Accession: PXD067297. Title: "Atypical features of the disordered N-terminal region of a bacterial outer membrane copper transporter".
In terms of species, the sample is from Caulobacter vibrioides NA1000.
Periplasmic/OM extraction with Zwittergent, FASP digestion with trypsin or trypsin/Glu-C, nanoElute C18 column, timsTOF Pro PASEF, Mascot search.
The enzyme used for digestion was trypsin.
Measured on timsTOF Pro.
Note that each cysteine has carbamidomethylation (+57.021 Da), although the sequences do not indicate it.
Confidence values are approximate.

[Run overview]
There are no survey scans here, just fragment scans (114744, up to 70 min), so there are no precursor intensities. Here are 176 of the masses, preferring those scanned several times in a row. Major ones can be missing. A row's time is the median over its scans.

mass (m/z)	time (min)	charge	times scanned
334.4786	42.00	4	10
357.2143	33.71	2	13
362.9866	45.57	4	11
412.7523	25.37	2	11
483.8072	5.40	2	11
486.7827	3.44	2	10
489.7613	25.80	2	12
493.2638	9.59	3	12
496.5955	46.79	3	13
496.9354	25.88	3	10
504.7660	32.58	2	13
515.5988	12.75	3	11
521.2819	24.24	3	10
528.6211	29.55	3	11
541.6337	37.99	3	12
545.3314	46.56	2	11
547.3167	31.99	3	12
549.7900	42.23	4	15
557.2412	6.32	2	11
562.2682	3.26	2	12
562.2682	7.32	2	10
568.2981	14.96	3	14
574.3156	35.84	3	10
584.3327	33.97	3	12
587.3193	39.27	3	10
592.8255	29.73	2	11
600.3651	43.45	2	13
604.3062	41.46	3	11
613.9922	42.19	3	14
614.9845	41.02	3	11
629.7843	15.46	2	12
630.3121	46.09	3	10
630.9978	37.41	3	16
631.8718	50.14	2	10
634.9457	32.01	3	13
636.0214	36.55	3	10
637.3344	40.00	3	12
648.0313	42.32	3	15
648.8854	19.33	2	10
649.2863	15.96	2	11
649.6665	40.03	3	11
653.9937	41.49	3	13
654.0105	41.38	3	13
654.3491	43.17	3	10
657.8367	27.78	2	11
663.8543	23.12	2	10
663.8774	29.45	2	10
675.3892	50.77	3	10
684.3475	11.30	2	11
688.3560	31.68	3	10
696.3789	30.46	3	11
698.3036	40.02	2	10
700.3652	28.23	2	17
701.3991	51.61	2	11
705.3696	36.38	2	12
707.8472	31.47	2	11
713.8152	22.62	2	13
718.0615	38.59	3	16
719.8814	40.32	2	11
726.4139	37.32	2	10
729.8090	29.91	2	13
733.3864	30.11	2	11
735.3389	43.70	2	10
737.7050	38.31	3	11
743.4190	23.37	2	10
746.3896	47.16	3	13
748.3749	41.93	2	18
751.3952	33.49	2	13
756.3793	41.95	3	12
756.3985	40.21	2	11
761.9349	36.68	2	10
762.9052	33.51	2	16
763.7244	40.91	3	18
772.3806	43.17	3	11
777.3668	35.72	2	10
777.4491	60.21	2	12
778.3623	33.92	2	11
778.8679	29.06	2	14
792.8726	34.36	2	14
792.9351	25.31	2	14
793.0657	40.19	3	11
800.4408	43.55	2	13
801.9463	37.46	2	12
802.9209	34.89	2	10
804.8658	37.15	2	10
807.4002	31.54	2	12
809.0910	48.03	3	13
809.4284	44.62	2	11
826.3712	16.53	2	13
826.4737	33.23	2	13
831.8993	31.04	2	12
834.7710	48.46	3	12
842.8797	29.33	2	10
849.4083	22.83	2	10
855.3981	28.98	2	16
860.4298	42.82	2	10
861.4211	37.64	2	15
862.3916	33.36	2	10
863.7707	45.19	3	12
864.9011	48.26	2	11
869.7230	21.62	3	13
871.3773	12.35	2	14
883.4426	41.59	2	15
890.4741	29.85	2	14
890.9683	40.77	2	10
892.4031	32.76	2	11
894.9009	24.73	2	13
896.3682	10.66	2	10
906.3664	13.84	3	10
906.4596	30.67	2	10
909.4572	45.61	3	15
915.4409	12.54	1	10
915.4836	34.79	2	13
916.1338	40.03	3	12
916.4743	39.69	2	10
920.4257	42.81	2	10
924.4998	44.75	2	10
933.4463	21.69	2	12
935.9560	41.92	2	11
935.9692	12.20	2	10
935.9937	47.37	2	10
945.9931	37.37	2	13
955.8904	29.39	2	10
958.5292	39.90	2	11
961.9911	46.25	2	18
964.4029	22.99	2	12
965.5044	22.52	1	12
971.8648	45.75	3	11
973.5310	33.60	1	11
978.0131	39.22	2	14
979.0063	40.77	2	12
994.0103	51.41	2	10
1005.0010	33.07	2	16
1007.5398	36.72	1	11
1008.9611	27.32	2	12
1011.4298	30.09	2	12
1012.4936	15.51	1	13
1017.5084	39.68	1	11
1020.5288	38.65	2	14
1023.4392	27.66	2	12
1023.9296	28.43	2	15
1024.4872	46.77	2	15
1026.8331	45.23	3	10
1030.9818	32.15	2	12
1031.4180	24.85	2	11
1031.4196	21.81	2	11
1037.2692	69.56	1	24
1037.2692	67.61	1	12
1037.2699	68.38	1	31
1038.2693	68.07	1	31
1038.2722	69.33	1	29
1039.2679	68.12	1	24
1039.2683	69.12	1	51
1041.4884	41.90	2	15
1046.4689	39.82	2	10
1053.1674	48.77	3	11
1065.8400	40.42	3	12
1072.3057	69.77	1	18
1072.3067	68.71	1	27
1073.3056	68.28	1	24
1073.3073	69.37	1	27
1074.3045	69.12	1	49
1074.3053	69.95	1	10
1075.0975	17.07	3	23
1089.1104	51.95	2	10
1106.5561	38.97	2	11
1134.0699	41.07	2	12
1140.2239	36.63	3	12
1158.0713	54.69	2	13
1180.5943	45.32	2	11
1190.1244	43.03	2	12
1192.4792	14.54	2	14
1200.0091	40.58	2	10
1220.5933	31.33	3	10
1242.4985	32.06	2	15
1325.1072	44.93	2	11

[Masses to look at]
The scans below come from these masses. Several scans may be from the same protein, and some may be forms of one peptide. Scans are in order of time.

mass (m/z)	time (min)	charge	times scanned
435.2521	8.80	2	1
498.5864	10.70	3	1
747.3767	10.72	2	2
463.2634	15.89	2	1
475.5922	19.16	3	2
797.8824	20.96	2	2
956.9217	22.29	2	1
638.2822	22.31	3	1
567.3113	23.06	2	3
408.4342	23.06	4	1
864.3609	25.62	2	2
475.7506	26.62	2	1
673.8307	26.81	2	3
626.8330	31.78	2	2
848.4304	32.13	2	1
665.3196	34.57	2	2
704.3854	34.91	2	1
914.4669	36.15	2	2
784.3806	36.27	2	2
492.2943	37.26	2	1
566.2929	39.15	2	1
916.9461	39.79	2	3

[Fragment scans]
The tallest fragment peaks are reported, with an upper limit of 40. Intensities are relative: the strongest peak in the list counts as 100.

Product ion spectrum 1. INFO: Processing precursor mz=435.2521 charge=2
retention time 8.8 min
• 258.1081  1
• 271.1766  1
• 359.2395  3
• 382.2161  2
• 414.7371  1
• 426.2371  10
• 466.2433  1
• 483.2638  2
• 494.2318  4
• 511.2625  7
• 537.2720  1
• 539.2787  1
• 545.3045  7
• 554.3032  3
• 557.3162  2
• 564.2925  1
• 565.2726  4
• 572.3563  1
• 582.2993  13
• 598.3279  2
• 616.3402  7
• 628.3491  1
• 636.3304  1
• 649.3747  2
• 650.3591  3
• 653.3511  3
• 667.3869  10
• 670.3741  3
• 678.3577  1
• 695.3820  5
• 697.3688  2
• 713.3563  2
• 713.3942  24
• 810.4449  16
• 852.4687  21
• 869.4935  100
Fragment ions:
y3 +AIR	359.2395
y5 +GE	545.3045
y6 +A	616.3402
y7 +P	713.3942
b4	382.2161
b5 +E	511.2625
b6 +A	582.2993
b7 +I	695.3820
y2-NH3	271.1766
y6-H2O	598.3279
b5-NH3	494.2318
b6-H2O	564.2925
b6-NH3	565.2726
b7-NH3	678.3577
a5	483.2638
a6	554.3032
a7	667.3869
prec	869.4935
AGE internal	258.1081
PAGEAI internal	539.2787
Candidates: {"RPAGEAIR": "99%"}
From: S-adenosylmethionine-dependent methyltransferase (CCNA_00065, A0A0H3C5V4)

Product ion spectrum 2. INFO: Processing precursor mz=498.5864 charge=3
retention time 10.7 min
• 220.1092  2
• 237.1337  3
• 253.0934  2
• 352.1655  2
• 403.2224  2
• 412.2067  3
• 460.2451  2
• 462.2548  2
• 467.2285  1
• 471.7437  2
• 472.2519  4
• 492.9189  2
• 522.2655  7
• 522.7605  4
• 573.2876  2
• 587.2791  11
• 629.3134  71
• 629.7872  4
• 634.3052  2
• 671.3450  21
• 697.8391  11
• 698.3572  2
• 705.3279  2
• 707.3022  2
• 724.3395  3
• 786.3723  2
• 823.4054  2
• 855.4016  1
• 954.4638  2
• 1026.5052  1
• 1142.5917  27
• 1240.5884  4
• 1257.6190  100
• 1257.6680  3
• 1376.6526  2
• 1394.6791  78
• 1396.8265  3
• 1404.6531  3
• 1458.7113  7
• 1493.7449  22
Fragment ions:
y3 +VER	403.2224
y4 +G	460.2451
y6 +PN	671.3450
y7 +D	786.3723
y8++ +R	471.7437
y9++ +T	522.2655
y10 +V	1142.5917
y11 +D	1257.6190
y11++	629.3134
y12 +H	1394.6791
y12++	697.8391
b2 +VH	237.1337
b3 +D	352.1655
b7	823.4054
b7++	412.2067
y9-NH3	1026.5052
y11-NH3	1240.5884
y12-H2O	1376.6526
b11-NH3++	587.2791
prec-NH3+++	492.9189
prec	1493.7449
HD internal	253.0934
DVTR internal	472.2519
Candidates: {"VHDVTRDPNGVER": "99%"}
From: Acetolactate synthase small subunit (CCNA_02186, A0A0H3CBE5)

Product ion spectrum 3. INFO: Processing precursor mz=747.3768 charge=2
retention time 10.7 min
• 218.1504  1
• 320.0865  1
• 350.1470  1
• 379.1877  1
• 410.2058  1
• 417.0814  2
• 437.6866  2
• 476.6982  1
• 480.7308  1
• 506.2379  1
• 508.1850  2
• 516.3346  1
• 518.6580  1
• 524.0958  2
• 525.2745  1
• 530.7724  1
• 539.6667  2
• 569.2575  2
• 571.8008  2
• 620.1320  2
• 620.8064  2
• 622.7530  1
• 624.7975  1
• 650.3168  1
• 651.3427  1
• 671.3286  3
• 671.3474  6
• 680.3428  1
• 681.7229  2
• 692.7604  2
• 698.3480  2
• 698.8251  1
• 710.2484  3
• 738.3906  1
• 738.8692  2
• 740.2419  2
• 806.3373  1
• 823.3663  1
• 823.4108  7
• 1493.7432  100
Fragment ions:
y6	671.3474
y10++	571.8008
b7	823.4108
y11-NH3++	620.8064
prec-NH3++	738.8692
prec	1493.7432
Candidates: {"VHDVTRDPNGVER": "60%", "none of these": "40%"}
From: Acetolactate synthase small subunit (CCNA_02186, A0A0H3CBE5), if the peptide is right

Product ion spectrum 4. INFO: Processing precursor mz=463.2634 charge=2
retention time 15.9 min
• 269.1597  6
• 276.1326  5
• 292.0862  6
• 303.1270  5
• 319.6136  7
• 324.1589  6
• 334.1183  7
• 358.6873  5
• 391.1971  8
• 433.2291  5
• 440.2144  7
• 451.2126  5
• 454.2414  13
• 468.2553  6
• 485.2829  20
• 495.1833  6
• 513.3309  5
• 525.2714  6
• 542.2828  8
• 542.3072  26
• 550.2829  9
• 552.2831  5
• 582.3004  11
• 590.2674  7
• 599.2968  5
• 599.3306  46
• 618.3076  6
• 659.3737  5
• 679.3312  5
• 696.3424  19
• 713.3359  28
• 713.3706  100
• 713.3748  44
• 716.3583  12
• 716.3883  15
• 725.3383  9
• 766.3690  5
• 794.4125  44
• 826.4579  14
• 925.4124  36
Fragment ions:
y4	485.2829
y5 +G	542.3072
y6 +G	599.3306
y7 +N	713.3706
y8 +L	826.4579
y4-NH3	468.2553
y5-NH3	525.2714
y6-NH3	582.3004
y7-NH3	696.3424
Candidates: {"VLNGGPNVR": "99%"}
From: SalR-family ligand-binding transcriptional regulator (CCNA_01829, A0A0H3C973)

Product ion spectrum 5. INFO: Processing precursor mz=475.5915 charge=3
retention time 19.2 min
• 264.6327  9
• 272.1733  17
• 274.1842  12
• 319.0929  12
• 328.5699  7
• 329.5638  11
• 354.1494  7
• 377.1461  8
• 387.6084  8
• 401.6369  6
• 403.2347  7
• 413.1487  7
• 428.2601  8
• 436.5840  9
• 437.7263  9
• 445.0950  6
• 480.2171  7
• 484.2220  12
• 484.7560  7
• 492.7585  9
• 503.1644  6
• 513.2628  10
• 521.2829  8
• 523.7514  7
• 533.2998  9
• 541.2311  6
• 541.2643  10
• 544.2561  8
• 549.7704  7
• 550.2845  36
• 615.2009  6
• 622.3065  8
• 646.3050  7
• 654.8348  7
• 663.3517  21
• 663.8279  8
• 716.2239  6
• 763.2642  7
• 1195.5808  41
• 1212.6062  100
Fragment ions:
y2 +VR	274.1842
y3 +E	403.2347
y8++	492.7585
y9++ +G	521.2829
y11 +NG	1212.6062
y12++ +L	663.3517
y10-NH3++	541.2643
y11-NH3	1195.5808
y12-NH3++	654.8348
Candidates: {"VLNGGPNVRDEVR": "99%"}
From: SalR-family ligand-binding transcriptional regulator (CCNA_01829, A0A0H3C973)

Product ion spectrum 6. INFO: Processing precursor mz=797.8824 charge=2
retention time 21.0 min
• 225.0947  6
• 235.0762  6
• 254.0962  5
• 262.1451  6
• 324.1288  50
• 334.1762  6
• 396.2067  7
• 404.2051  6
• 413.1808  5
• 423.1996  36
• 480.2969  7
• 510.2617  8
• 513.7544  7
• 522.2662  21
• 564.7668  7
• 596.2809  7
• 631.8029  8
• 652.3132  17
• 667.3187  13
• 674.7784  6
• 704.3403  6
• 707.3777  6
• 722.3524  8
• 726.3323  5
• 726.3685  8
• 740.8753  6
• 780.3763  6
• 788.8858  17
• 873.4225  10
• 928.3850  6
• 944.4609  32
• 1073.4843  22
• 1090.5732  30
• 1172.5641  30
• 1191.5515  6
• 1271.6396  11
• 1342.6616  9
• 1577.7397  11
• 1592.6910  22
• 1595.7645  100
Fragment ions:
y8	873.4225
y9 +A	944.4609
y10 +E	1073.4843
y11 +V	1172.5641
y12 +V	1271.6396
y13 +A	1342.6616
b3 +DHA	324.1288
b4 +V	423.1996
b5 +V	522.2662
b7 +EA	722.3524
b11	1191.5515
b11++	596.2809
b12++ +A	631.8029
b13++ +A	667.3187
b7-H2O	704.3403
a2	225.0947
prec-H2O++	788.8858
Candidates: {"DHAVVEAFNAHAADK": "99%"}
From: S-adenosylmethionine-dependent methyltransferase (CCNA_00065, A0A0H3C5V4)

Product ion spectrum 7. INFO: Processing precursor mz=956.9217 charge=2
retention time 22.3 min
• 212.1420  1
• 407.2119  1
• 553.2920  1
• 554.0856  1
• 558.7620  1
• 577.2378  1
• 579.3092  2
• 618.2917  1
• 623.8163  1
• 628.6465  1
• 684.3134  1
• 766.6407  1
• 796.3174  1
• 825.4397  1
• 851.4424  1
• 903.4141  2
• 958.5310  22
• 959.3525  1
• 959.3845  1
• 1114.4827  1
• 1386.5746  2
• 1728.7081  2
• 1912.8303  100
Fragment ions:
y3 +MTR	407.2119
b12	1114.4827
prec	1912.8303
Candidates: {"GKADGVGVDDEAGGYDMTR": "60%", "none of these": "40%"}
From: SalR-family ligand-binding transcriptional regulator (CCNA_01829, A0A0H3C973), if the peptide is right

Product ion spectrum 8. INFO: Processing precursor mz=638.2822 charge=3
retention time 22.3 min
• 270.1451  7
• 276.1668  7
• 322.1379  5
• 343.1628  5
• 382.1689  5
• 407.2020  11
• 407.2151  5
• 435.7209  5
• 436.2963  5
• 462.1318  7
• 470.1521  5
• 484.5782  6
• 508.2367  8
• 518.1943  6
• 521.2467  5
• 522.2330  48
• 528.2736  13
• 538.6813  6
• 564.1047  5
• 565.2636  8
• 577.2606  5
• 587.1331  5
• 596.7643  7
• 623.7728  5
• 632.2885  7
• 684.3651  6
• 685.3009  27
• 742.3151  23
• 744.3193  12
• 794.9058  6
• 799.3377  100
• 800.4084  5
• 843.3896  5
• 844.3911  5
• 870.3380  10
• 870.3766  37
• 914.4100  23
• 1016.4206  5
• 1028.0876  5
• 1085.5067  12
Fragment ions:
y2 +TR	276.1668
y3 +M	407.2020
y4 +D	522.2330
y5 +Y	685.3009
y6 +G	742.3151
y7 +G	799.3377
y8 +A	870.3766
b6	528.2736
b8 +GV	684.3651
b10 +DD	914.4100
b13-H2O++	577.2606
prec-H2O+++	632.2885
ADGV internal	343.1628
Candidates: {"GKADGVGVDDEAGGYDMTR": "99%"}
From: SalR-family ligand-binding transcriptional regulator (CCNA_01829, A0A0H3C973)

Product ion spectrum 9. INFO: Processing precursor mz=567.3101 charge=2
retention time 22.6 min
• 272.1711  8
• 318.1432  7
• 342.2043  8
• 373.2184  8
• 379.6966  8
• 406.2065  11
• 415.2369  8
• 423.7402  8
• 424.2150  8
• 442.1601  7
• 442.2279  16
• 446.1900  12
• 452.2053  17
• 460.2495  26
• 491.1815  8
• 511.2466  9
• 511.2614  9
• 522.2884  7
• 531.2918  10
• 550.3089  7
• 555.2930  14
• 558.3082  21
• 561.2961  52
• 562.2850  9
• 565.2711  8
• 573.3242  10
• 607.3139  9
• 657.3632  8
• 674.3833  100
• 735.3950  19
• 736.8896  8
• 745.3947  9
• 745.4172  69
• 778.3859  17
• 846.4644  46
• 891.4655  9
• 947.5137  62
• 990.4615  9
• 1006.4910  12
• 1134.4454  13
Fragment ions:
y3 +PTR	373.2184
y4 +S	460.2495
y5 +T	561.2961
y7 +AL	745.4172
y8 +T	846.4644
y8++	423.7402
y9 +T	947.5137
b6	573.3242
y6-NH3	657.3632
b5-H2O	442.2279
prec-H2O++	558.3082
Candidates: {"SVTTALTSPTR": "99%"}
From: 2-hydroxychromene-2-carboxylate isomerase (CCNA_01229, A0A0H3C6V0)

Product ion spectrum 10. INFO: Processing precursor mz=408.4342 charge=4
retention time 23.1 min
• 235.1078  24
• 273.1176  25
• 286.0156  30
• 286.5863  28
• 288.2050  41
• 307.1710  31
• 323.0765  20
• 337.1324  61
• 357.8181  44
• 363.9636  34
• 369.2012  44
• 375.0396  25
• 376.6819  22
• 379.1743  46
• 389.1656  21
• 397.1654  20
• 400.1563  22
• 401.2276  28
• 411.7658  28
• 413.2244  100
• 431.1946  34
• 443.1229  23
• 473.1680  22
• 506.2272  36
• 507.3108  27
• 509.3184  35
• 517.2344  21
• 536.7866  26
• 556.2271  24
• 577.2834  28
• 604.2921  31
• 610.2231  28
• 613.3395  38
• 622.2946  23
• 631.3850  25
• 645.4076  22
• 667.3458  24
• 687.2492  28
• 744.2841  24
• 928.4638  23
Fragment ions:
y3 +THR	413.2244
y5 +TV	613.3395
y5++	307.1710
y8 +DAE	928.4638
b5	556.2271
Candidates: {"TADMHFDAETVTHR": "90%"}
From: S-adenosylmethionine-dependent methyltransferase (CCNA_00065, A0A0H3C5V4)

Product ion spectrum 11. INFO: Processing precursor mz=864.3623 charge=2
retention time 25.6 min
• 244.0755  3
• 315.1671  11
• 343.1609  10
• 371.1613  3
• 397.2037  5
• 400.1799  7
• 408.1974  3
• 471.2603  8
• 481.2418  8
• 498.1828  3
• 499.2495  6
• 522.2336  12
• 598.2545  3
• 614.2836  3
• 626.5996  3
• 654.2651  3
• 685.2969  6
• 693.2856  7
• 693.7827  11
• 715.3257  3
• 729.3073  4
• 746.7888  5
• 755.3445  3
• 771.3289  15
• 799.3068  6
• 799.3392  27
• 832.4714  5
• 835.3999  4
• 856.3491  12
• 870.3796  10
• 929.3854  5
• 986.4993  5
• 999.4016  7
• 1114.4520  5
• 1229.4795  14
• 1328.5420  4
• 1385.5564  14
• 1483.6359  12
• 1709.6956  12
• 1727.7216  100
Compared with scan 8, this peptide measures about 185.11 Da lighter. Recurring here: that scan's y4, y5, y7 and y8. Shifted by that mass: scan 8's b6 to 343.1609 (b4 here), b8 to 499.2495 (b6 here), b10 to 729.3073 (b8 here).
Fragment ions:
y4	522.2336
y5 +Y	685.2969
y7 +GG	799.3392
y8 +A	870.3796
y10 +DE	1114.4520
y11 +D	1229.4795
y12 +V	1328.5420
y13 +G	1385.5564
y13++	693.2856
y15++ +GV	771.3289
b4	343.1609
b5 +G	400.1799
b6 +V	499.2495
b7 +D	614.2836
b8 +D	729.3073
b10 +EA	929.3854
b6-H2O	481.2418
a4	315.1671
prec	1727.7216
y13++ M+1	693.7827
Candidates: {"ADGVGVDDEAGGYDMTR": "99%"}
From: SalR-family ligand-binding transcriptional regulator (CCNA_01829, A0A0H3C973)

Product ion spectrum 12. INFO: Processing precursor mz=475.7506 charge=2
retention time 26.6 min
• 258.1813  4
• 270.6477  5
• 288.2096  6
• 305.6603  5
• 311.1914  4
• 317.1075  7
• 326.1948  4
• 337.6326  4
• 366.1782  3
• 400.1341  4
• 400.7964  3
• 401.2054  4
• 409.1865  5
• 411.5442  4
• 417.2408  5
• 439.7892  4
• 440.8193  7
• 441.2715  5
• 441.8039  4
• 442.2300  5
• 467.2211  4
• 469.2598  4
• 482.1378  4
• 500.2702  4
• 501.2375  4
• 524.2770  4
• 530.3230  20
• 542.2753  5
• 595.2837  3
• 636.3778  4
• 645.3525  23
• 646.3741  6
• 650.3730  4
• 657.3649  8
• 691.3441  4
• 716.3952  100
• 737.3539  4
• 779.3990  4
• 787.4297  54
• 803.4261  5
Fragment ions:
y3 +EIR	417.2408
y4 +I	530.3230
y5 +D	645.3525
y6 +A	716.3952
y7 +A	787.4297
Candidates: {"YAADIEIR": "99%"}
From: 2-hydroxychromene-2-carboxylate isomerase (CCNA_01229, A0A0H3C6V0)

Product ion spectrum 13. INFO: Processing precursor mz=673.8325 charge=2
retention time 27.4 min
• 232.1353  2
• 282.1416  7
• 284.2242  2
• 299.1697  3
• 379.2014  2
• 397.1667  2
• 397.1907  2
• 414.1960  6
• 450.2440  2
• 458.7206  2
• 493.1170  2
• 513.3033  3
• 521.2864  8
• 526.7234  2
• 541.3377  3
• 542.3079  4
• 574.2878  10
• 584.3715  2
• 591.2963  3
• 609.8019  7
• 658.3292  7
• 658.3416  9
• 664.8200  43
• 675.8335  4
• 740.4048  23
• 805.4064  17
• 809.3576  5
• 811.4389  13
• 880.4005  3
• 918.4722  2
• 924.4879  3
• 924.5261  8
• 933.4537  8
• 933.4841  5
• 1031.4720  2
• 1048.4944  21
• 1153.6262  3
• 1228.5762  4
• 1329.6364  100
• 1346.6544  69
Fragment ions:
y3 +FGR	379.2014
y4 +A	450.2440
y5 +A	521.2864
y6 +H	658.3416
y7 +F	805.4064
y9 +DQ	1048.4944
y10++ +V	574.2878
y11++ +A	609.8019
b3 +QAV	299.1697
b4 +D	414.1960
y8-NH3++	458.7206
y9-NH3	1031.4720
b3-NH3	282.1416
b4-NH3	397.1667
b7-NH3	809.3576
b8-NH3	880.4005
prec-H2O++	664.8200
prec	1346.6544
Candidates: {"QAVDQFHAAFGR": "99%"}
From: S-adenosylmethionine-dependent methyltransferase (CCNA_00065, A0A0H3C5V4)

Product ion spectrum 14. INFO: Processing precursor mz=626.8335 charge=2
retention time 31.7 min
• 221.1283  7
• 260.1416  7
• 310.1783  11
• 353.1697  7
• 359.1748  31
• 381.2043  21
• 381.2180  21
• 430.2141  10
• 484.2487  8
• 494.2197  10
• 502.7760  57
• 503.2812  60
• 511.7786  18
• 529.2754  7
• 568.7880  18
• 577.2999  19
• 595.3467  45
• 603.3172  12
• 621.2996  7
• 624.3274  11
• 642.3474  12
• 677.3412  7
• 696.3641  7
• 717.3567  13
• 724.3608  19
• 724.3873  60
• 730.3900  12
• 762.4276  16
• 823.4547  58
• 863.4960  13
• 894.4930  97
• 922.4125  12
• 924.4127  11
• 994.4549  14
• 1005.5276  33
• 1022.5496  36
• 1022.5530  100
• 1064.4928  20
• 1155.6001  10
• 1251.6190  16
Fragment ions:
y2 +YK	310.1783
y3 +A	381.2180
y5 +TL	595.3467
y6 +E	724.3873
y7 +V	823.4547
y8 +A	894.4930
y9 +Q	1022.5530
y9++	511.7786
y10++ +M	577.2999
b3 +VMQ	359.1748
b4 +A	430.2141
b5 +V	529.2754
y9-NH3	1005.5276
y9-H2O++	502.7760
y10-NH3++	568.7880
y9-H2O++ M+1	503.2812
Candidates: {"VMQAVETLAYK": "99%"}
From: SalR-family ligand-binding transcriptional regulator (CCNA_01829, A0A0H3C973)

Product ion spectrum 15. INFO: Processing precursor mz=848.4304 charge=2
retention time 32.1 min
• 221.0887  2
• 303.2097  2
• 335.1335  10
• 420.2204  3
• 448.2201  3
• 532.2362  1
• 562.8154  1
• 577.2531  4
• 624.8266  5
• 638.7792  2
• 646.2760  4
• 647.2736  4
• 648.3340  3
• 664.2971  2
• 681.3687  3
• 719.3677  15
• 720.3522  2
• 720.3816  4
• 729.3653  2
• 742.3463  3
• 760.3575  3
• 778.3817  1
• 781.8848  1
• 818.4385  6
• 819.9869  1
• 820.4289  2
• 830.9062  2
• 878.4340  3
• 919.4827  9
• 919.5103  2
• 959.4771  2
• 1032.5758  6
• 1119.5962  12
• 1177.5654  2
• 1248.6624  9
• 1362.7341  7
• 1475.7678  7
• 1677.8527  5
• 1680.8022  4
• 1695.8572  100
Fragment ions:
y2 +RK	303.2097
y5 +ETD	648.3340
y6 +A	719.3677
y7 +V	818.4385
y8 +T	919.4827
y9 +L	1032.5758
y10 +S	1119.5962
y11 +E	1248.6624
y11++	624.8266
y12++ +I	681.3687
y13 +N	1475.7678
b2 +GY	221.0887
b3 +N	335.1335
b4 +I	448.2201
b5 +E	577.2531
b6 +S	664.2971
b8 +LT	878.4340
b11 +VAE	1177.5654
b6-H2O	646.2760
b6-NH3	647.2736
b7-NH3	760.3575
b9-H2O	959.4771
prec	1695.8572
Candidates: {"GYNIESLTVAETDRK": "99%"}
From: Acetolactate synthase small subunit (CCNA_02186, A0A0H3CBE5)

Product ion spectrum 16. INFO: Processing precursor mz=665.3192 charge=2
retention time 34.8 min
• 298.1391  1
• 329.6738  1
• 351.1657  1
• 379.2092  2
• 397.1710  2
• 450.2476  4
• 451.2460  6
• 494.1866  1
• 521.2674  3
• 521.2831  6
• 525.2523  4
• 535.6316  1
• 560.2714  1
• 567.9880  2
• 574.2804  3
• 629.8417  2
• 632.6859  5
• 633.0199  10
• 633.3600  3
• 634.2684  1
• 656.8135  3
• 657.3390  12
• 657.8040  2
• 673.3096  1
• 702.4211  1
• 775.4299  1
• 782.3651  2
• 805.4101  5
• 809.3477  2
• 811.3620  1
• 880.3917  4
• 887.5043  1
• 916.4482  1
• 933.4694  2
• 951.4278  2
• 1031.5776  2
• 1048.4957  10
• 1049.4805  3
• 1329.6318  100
Compared with scan 13, the neutral mass is about 17.03 Da lighter. Recurring here: scan 13's y3, y4, y5, y7, y9 and y10++. Shifted by that mass: scan 13's b4 to 397.1710.
Fragment ions:
y3 +FGR	379.2092
y4 +A	450.2476
y5 +A	521.2831
y6++ +H	329.6738
y7 +F	805.4101
y8 +Q	933.4694
y9 +D	1048.4957
y10++ +V	574.2804
b4	397.1710
b7 +QFH	809.3477
b8 +A	880.3917
b9 +A	951.4278
y8-NH3	916.4482
prec-NH3++	656.8135
prec	1329.6318
Candidates: {"[Gln->pyro-Glu]-QAVDQFHAAFGR": "99%"}
From: S-adenosylmethionine-dependent methyltransferase (CCNA_00065, A0A0H3C5V4)

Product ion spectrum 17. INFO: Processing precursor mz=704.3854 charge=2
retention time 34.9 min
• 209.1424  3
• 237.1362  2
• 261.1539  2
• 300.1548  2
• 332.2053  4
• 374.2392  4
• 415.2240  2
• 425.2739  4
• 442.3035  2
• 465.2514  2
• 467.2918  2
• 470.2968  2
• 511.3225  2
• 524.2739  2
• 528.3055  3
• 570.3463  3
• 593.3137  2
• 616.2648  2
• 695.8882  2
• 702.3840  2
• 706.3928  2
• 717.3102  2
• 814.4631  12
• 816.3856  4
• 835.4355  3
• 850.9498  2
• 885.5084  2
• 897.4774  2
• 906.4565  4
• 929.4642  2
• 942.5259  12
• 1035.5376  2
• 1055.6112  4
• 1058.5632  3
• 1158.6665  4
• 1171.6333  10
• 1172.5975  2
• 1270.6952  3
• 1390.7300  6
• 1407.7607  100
Fragment ions:
y2 +NK	261.1539
y3 +L	374.2392
y6 +EAQ	702.3840
y9 +DQI	1058.5632
y10 +L	1171.6333
y11 +V	1270.6952
b2 +HV	237.1362
b4 +LD	465.2514
b5 +Q	593.3137
b6 +I	706.3928
b7 +E	835.4355
b8 +A	906.4565
b3-H2O	332.2053
a2	209.1424
prec	1407.7607
Candidates: {"HVLDQIEAQLNK": "99%"}
From: Acetolactate synthase small subunit (CCNA_02186, A0A0H3CBE5)

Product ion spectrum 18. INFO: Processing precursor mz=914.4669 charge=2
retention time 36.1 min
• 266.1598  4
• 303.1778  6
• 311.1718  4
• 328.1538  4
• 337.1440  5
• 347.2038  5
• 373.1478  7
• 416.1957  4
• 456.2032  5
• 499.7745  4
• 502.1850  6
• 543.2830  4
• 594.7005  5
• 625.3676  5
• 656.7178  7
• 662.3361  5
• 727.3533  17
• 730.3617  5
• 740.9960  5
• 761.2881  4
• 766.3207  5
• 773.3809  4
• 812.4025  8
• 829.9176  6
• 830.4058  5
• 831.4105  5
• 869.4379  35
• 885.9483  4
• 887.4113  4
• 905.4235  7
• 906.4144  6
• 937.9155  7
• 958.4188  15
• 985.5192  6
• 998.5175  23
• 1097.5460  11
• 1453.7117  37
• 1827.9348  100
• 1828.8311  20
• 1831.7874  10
Fragment ions:
y2 +QR	303.1778
y9	998.5175
y9++	499.7745
y14	1453.7117
y14++	727.3533
y17++ +LGF	885.9483
b6	543.2830
b9 +DAT	830.4058
b9-H2O	812.4025
PADAT internal	456.2032
Candidates: {"GLGFPADATPPTTEAVQR": "65%", "none of these": "35%"}
From: 2-hydroxychromene-2-carboxylate isomerase (CCNA_01229, A0A0H3C6V0), if the peptide is right

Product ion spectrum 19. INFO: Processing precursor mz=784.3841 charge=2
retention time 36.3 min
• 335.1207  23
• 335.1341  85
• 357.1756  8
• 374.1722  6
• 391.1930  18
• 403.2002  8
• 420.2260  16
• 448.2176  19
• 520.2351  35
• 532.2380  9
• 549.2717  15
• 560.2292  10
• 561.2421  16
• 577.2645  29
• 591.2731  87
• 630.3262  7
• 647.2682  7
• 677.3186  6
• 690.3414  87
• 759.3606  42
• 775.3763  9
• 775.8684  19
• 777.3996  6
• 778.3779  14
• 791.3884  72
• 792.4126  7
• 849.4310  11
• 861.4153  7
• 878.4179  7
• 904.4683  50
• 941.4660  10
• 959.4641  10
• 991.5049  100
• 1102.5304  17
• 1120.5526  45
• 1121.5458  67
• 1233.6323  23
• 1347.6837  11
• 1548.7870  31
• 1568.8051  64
Compared with scan 15, this peptide measures about 128.09 Da lighter. Shared peaks include scan 15's b3, b4, b5 and b8. Moved by the same mass: scan 15's y5 to 520.2351 (y4 here), y6 to 591.2731 (y5 here), y7 to 690.3414 (y6 here), y8 to 791.3884 (y7 here), y9 to 904.4683 (y8 here).
Fragment ions:
y3 +TDR	391.1930
y4 +E	520.2351
y5 +A	591.2731
y6 +V	690.3414
y7 +T	791.3884
y8 +L	904.4683
y9 +S	991.5049
y10 +E	1120.5526
y11 +I	1233.6323
y12 +N	1347.6837
b3 +GYN	335.1341
b4 +I	448.2176
b5 +E	577.2645
b8 +SLT	878.4179
y10-H2O	1102.5304
b5-NH3	560.2292
b6-NH3	647.2682
b7-H2O	759.3606
a4	420.2260
prec-H2O++	775.3763
prec-NH3++	775.8684
NIE internal	357.1756
Candidates: {"GYNIESLTVAETDR": "99%"}
From: Acetolactate synthase small subunit (CCNA_02186, A0A0H3CBE5)

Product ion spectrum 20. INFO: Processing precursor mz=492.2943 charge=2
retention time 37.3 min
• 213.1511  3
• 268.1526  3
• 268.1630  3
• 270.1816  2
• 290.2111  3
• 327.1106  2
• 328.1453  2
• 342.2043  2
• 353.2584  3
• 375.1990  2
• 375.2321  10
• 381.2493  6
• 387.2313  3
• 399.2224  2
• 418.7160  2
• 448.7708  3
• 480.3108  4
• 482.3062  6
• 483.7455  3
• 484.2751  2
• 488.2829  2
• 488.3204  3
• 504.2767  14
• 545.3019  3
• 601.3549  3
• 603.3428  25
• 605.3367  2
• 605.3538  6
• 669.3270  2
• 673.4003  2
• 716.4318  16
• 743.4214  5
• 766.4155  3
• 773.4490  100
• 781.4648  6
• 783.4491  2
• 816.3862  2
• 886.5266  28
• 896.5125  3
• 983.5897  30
Fragment ions:
y3 +LSR	375.2321
y4 +E	504.2767
y5 +V	603.3428
y6 +L	716.4318
y7 +G	773.4490
y7++	387.2313
y8 +L	886.5266
b3 +PLG	268.1630
b4 +L	381.2493
b5 +V	480.3108
prec	983.5897
GLV internal	270.1816
GLVE internal	399.2224
Candidates: {"PLGLVELSR": "99%"}
From: Acetolactate synthase small subunit (CCNA_02186, A0A0H3CBE5)

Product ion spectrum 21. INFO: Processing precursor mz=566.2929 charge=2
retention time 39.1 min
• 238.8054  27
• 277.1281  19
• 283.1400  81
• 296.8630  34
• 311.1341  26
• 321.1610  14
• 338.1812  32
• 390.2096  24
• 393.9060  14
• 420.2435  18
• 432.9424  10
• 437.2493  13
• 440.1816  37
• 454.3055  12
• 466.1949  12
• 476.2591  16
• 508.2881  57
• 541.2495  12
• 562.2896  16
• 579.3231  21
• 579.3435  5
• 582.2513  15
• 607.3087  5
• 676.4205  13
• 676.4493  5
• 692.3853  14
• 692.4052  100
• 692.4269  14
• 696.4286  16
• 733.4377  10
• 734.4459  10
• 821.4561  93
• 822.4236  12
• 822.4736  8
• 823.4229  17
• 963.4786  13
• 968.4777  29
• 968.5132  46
Fragment ions:
y2 +YR	338.1812
y3 +V	437.2493
y4 +A	508.2881
y5 +A	579.3231
y6 +I	692.4052
y7 +E	821.4561
y8 +F	968.5132
b2 +YF	311.1341
b3 +E	440.1816
y2-NH3	321.1610
y5-NH3	562.2896
y8-NH3++	476.2591
a2	283.1400
Candidates: {"YFEIAAVYR": "99%"}
From: S-adenosylmethionine-dependent methyltransferase (CCNA_00065, A0A0H3C5V4)

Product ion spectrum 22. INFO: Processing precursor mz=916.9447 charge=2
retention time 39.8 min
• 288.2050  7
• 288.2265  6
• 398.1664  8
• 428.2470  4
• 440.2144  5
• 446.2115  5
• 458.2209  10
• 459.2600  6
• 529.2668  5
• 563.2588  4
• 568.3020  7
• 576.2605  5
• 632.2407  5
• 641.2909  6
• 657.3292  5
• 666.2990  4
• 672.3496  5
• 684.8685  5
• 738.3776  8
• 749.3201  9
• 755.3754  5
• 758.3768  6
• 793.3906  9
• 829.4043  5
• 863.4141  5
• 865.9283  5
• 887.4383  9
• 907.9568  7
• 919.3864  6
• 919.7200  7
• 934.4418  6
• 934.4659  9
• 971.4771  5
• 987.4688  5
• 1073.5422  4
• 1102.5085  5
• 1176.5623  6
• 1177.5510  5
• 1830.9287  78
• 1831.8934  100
Fragment ions:
y4	563.2588
y6 +AD	749.3201
y11	1176.5623
b5	458.2209
b6 +A	529.2668
b7 +Q	657.3292
b8 +T	758.3768
b9 +A	829.4043
b11 +AA	971.4771
y9-NH3	987.4688
b5-H2O	440.2144
Candidates: {"AGLTDAQTAAALADDSWR": "90%"}
From: 2-hydroxychromene-2-carboxylate isomerase (CCNA_01229, A0A0H3C6V0)

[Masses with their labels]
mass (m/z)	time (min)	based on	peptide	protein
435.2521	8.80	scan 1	RPAGEAIR	S-adenosylmethionine-dependent methyltransferase (A0A0H3C5V4)
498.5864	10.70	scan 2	VHDVTRDPNGVER	Acetolactate synthase small subunit (A0A0H3CBE5)
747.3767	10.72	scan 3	VHDVTRDPNGVER (uncertain)	Acetolactate synthase small subunit (A0A0H3CBE5), if the peptide is right
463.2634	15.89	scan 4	VLNGGPNVR	SalR-family ligand-binding transcriptional regulator (A0A0H3C973)
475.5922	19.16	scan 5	VLNGGPNVRDEVR	SalR-family ligand-binding transcriptional regulator (A0A0H3C973)
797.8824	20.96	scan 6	DHAVVEAFNAHAADK	S-adenosylmethionine-dependent methyltransferase (A0A0H3C5V4)
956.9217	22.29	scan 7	GKADGVGVDDEAGGYDMTR (uncertain)	SalR-family ligand-binding transcriptional regulator (A0A0H3C973), if the peptide is right
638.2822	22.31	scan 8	GKADGVGVDDEAGGYDMTR	SalR-family ligand-binding transcriptional regulator (A0A0H3C973)
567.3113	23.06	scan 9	SVTTALTSPTR	2-hydroxychromene-2-carboxylate isomerase (A0A0H3C6V0)
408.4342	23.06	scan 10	TADMHFDAETVTHR	S-adenosylmethionine-dependent methyltransferase (A0A0H3C5V4)
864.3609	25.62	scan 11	ADGVGVDDEAGGYDMTR	SalR-family ligand-binding transcriptional regulator (A0A0H3C973)
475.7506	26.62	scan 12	YAADIEIR	2-hydroxychromene-2-carboxylate isomerase (A0A0H3C6V0)
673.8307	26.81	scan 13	QAVDQFHAAFGR	S-adenosylmethionine-dependent methyltransferase (A0A0H3C5V4)
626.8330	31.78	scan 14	VMQAVETLAYK	SalR-family ligand-binding transcriptional regulator (A0A0H3C973)
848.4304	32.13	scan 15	GYNIESLTVAETDRK	Acetolactate synthase small subunit (A0A0H3CBE5)
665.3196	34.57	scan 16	[Gln->pyro-Glu]-QAVDQFHAAFGR	S-adenosylmethionine-dependent methyltransferase (A0A0H3C5V4)
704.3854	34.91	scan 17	HVLDQIEAQLNK	Acetolactate synthase small subunit (A0A0H3CBE5)
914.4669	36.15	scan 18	GLGFPADATPPTTEAVQR (uncertain)	2-hydroxychromene-2-carboxylate isomerase (A0A0H3C6V0), if the peptide is right
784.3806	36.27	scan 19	GYNIESLTVAETDR	Acetolactate synthase small subunit (A0A0H3CBE5)
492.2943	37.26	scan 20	PLGLVELSR	Acetolactate synthase small subunit (A0A0H3CBE5)
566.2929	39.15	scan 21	YFEIAAVYR	S-adenosylmethionine-dependent methyltransferase (A0A0H3C5V4)
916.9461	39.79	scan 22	AGLTDAQTAAALADDSWR	2-hydroxychromene-2-carboxylate isomerase (A0A0H3C6V0)

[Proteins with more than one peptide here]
- Scans 1, 6, 10, 13, 16 and 21: 5 peptides of S-adenosylmethionine-dependent methyltransferase (CCNA_00065, A0A0H3C5V4). These scans cover residues 2-15, 45-59, 86-93 and 225-245 of its 257 residues.
- Scans 2, 15, 17, 19 and 20: 5 peptides of Acetolactate synthase small subunit (CCNA_02186, A0A0H3CBE5). These scans cover residues 49-63, 78-89, 96-108 and 164-172 of its 185 residues. Scan 3 may belong here too.
- Scans 4, 5, 8, 11 and 14: 5 peptides of SalR-family ligand-binding transcriptional regulator (CCNA_01829, A0A0H3C973). These scans cover residues 25-37, 40-50 and 163-181 of its 348 residues. Scan 7 may belong here too.
- Scans 9, 12 and 22: 3 peptides of 2-hydroxychromene-2-carboxylate isomerase (CCNA_01229, A0A0H3C6V0). These scans cover residues 17-27, 73-80 and 377-394 of its 450 residues. Scan 18 may belong here too.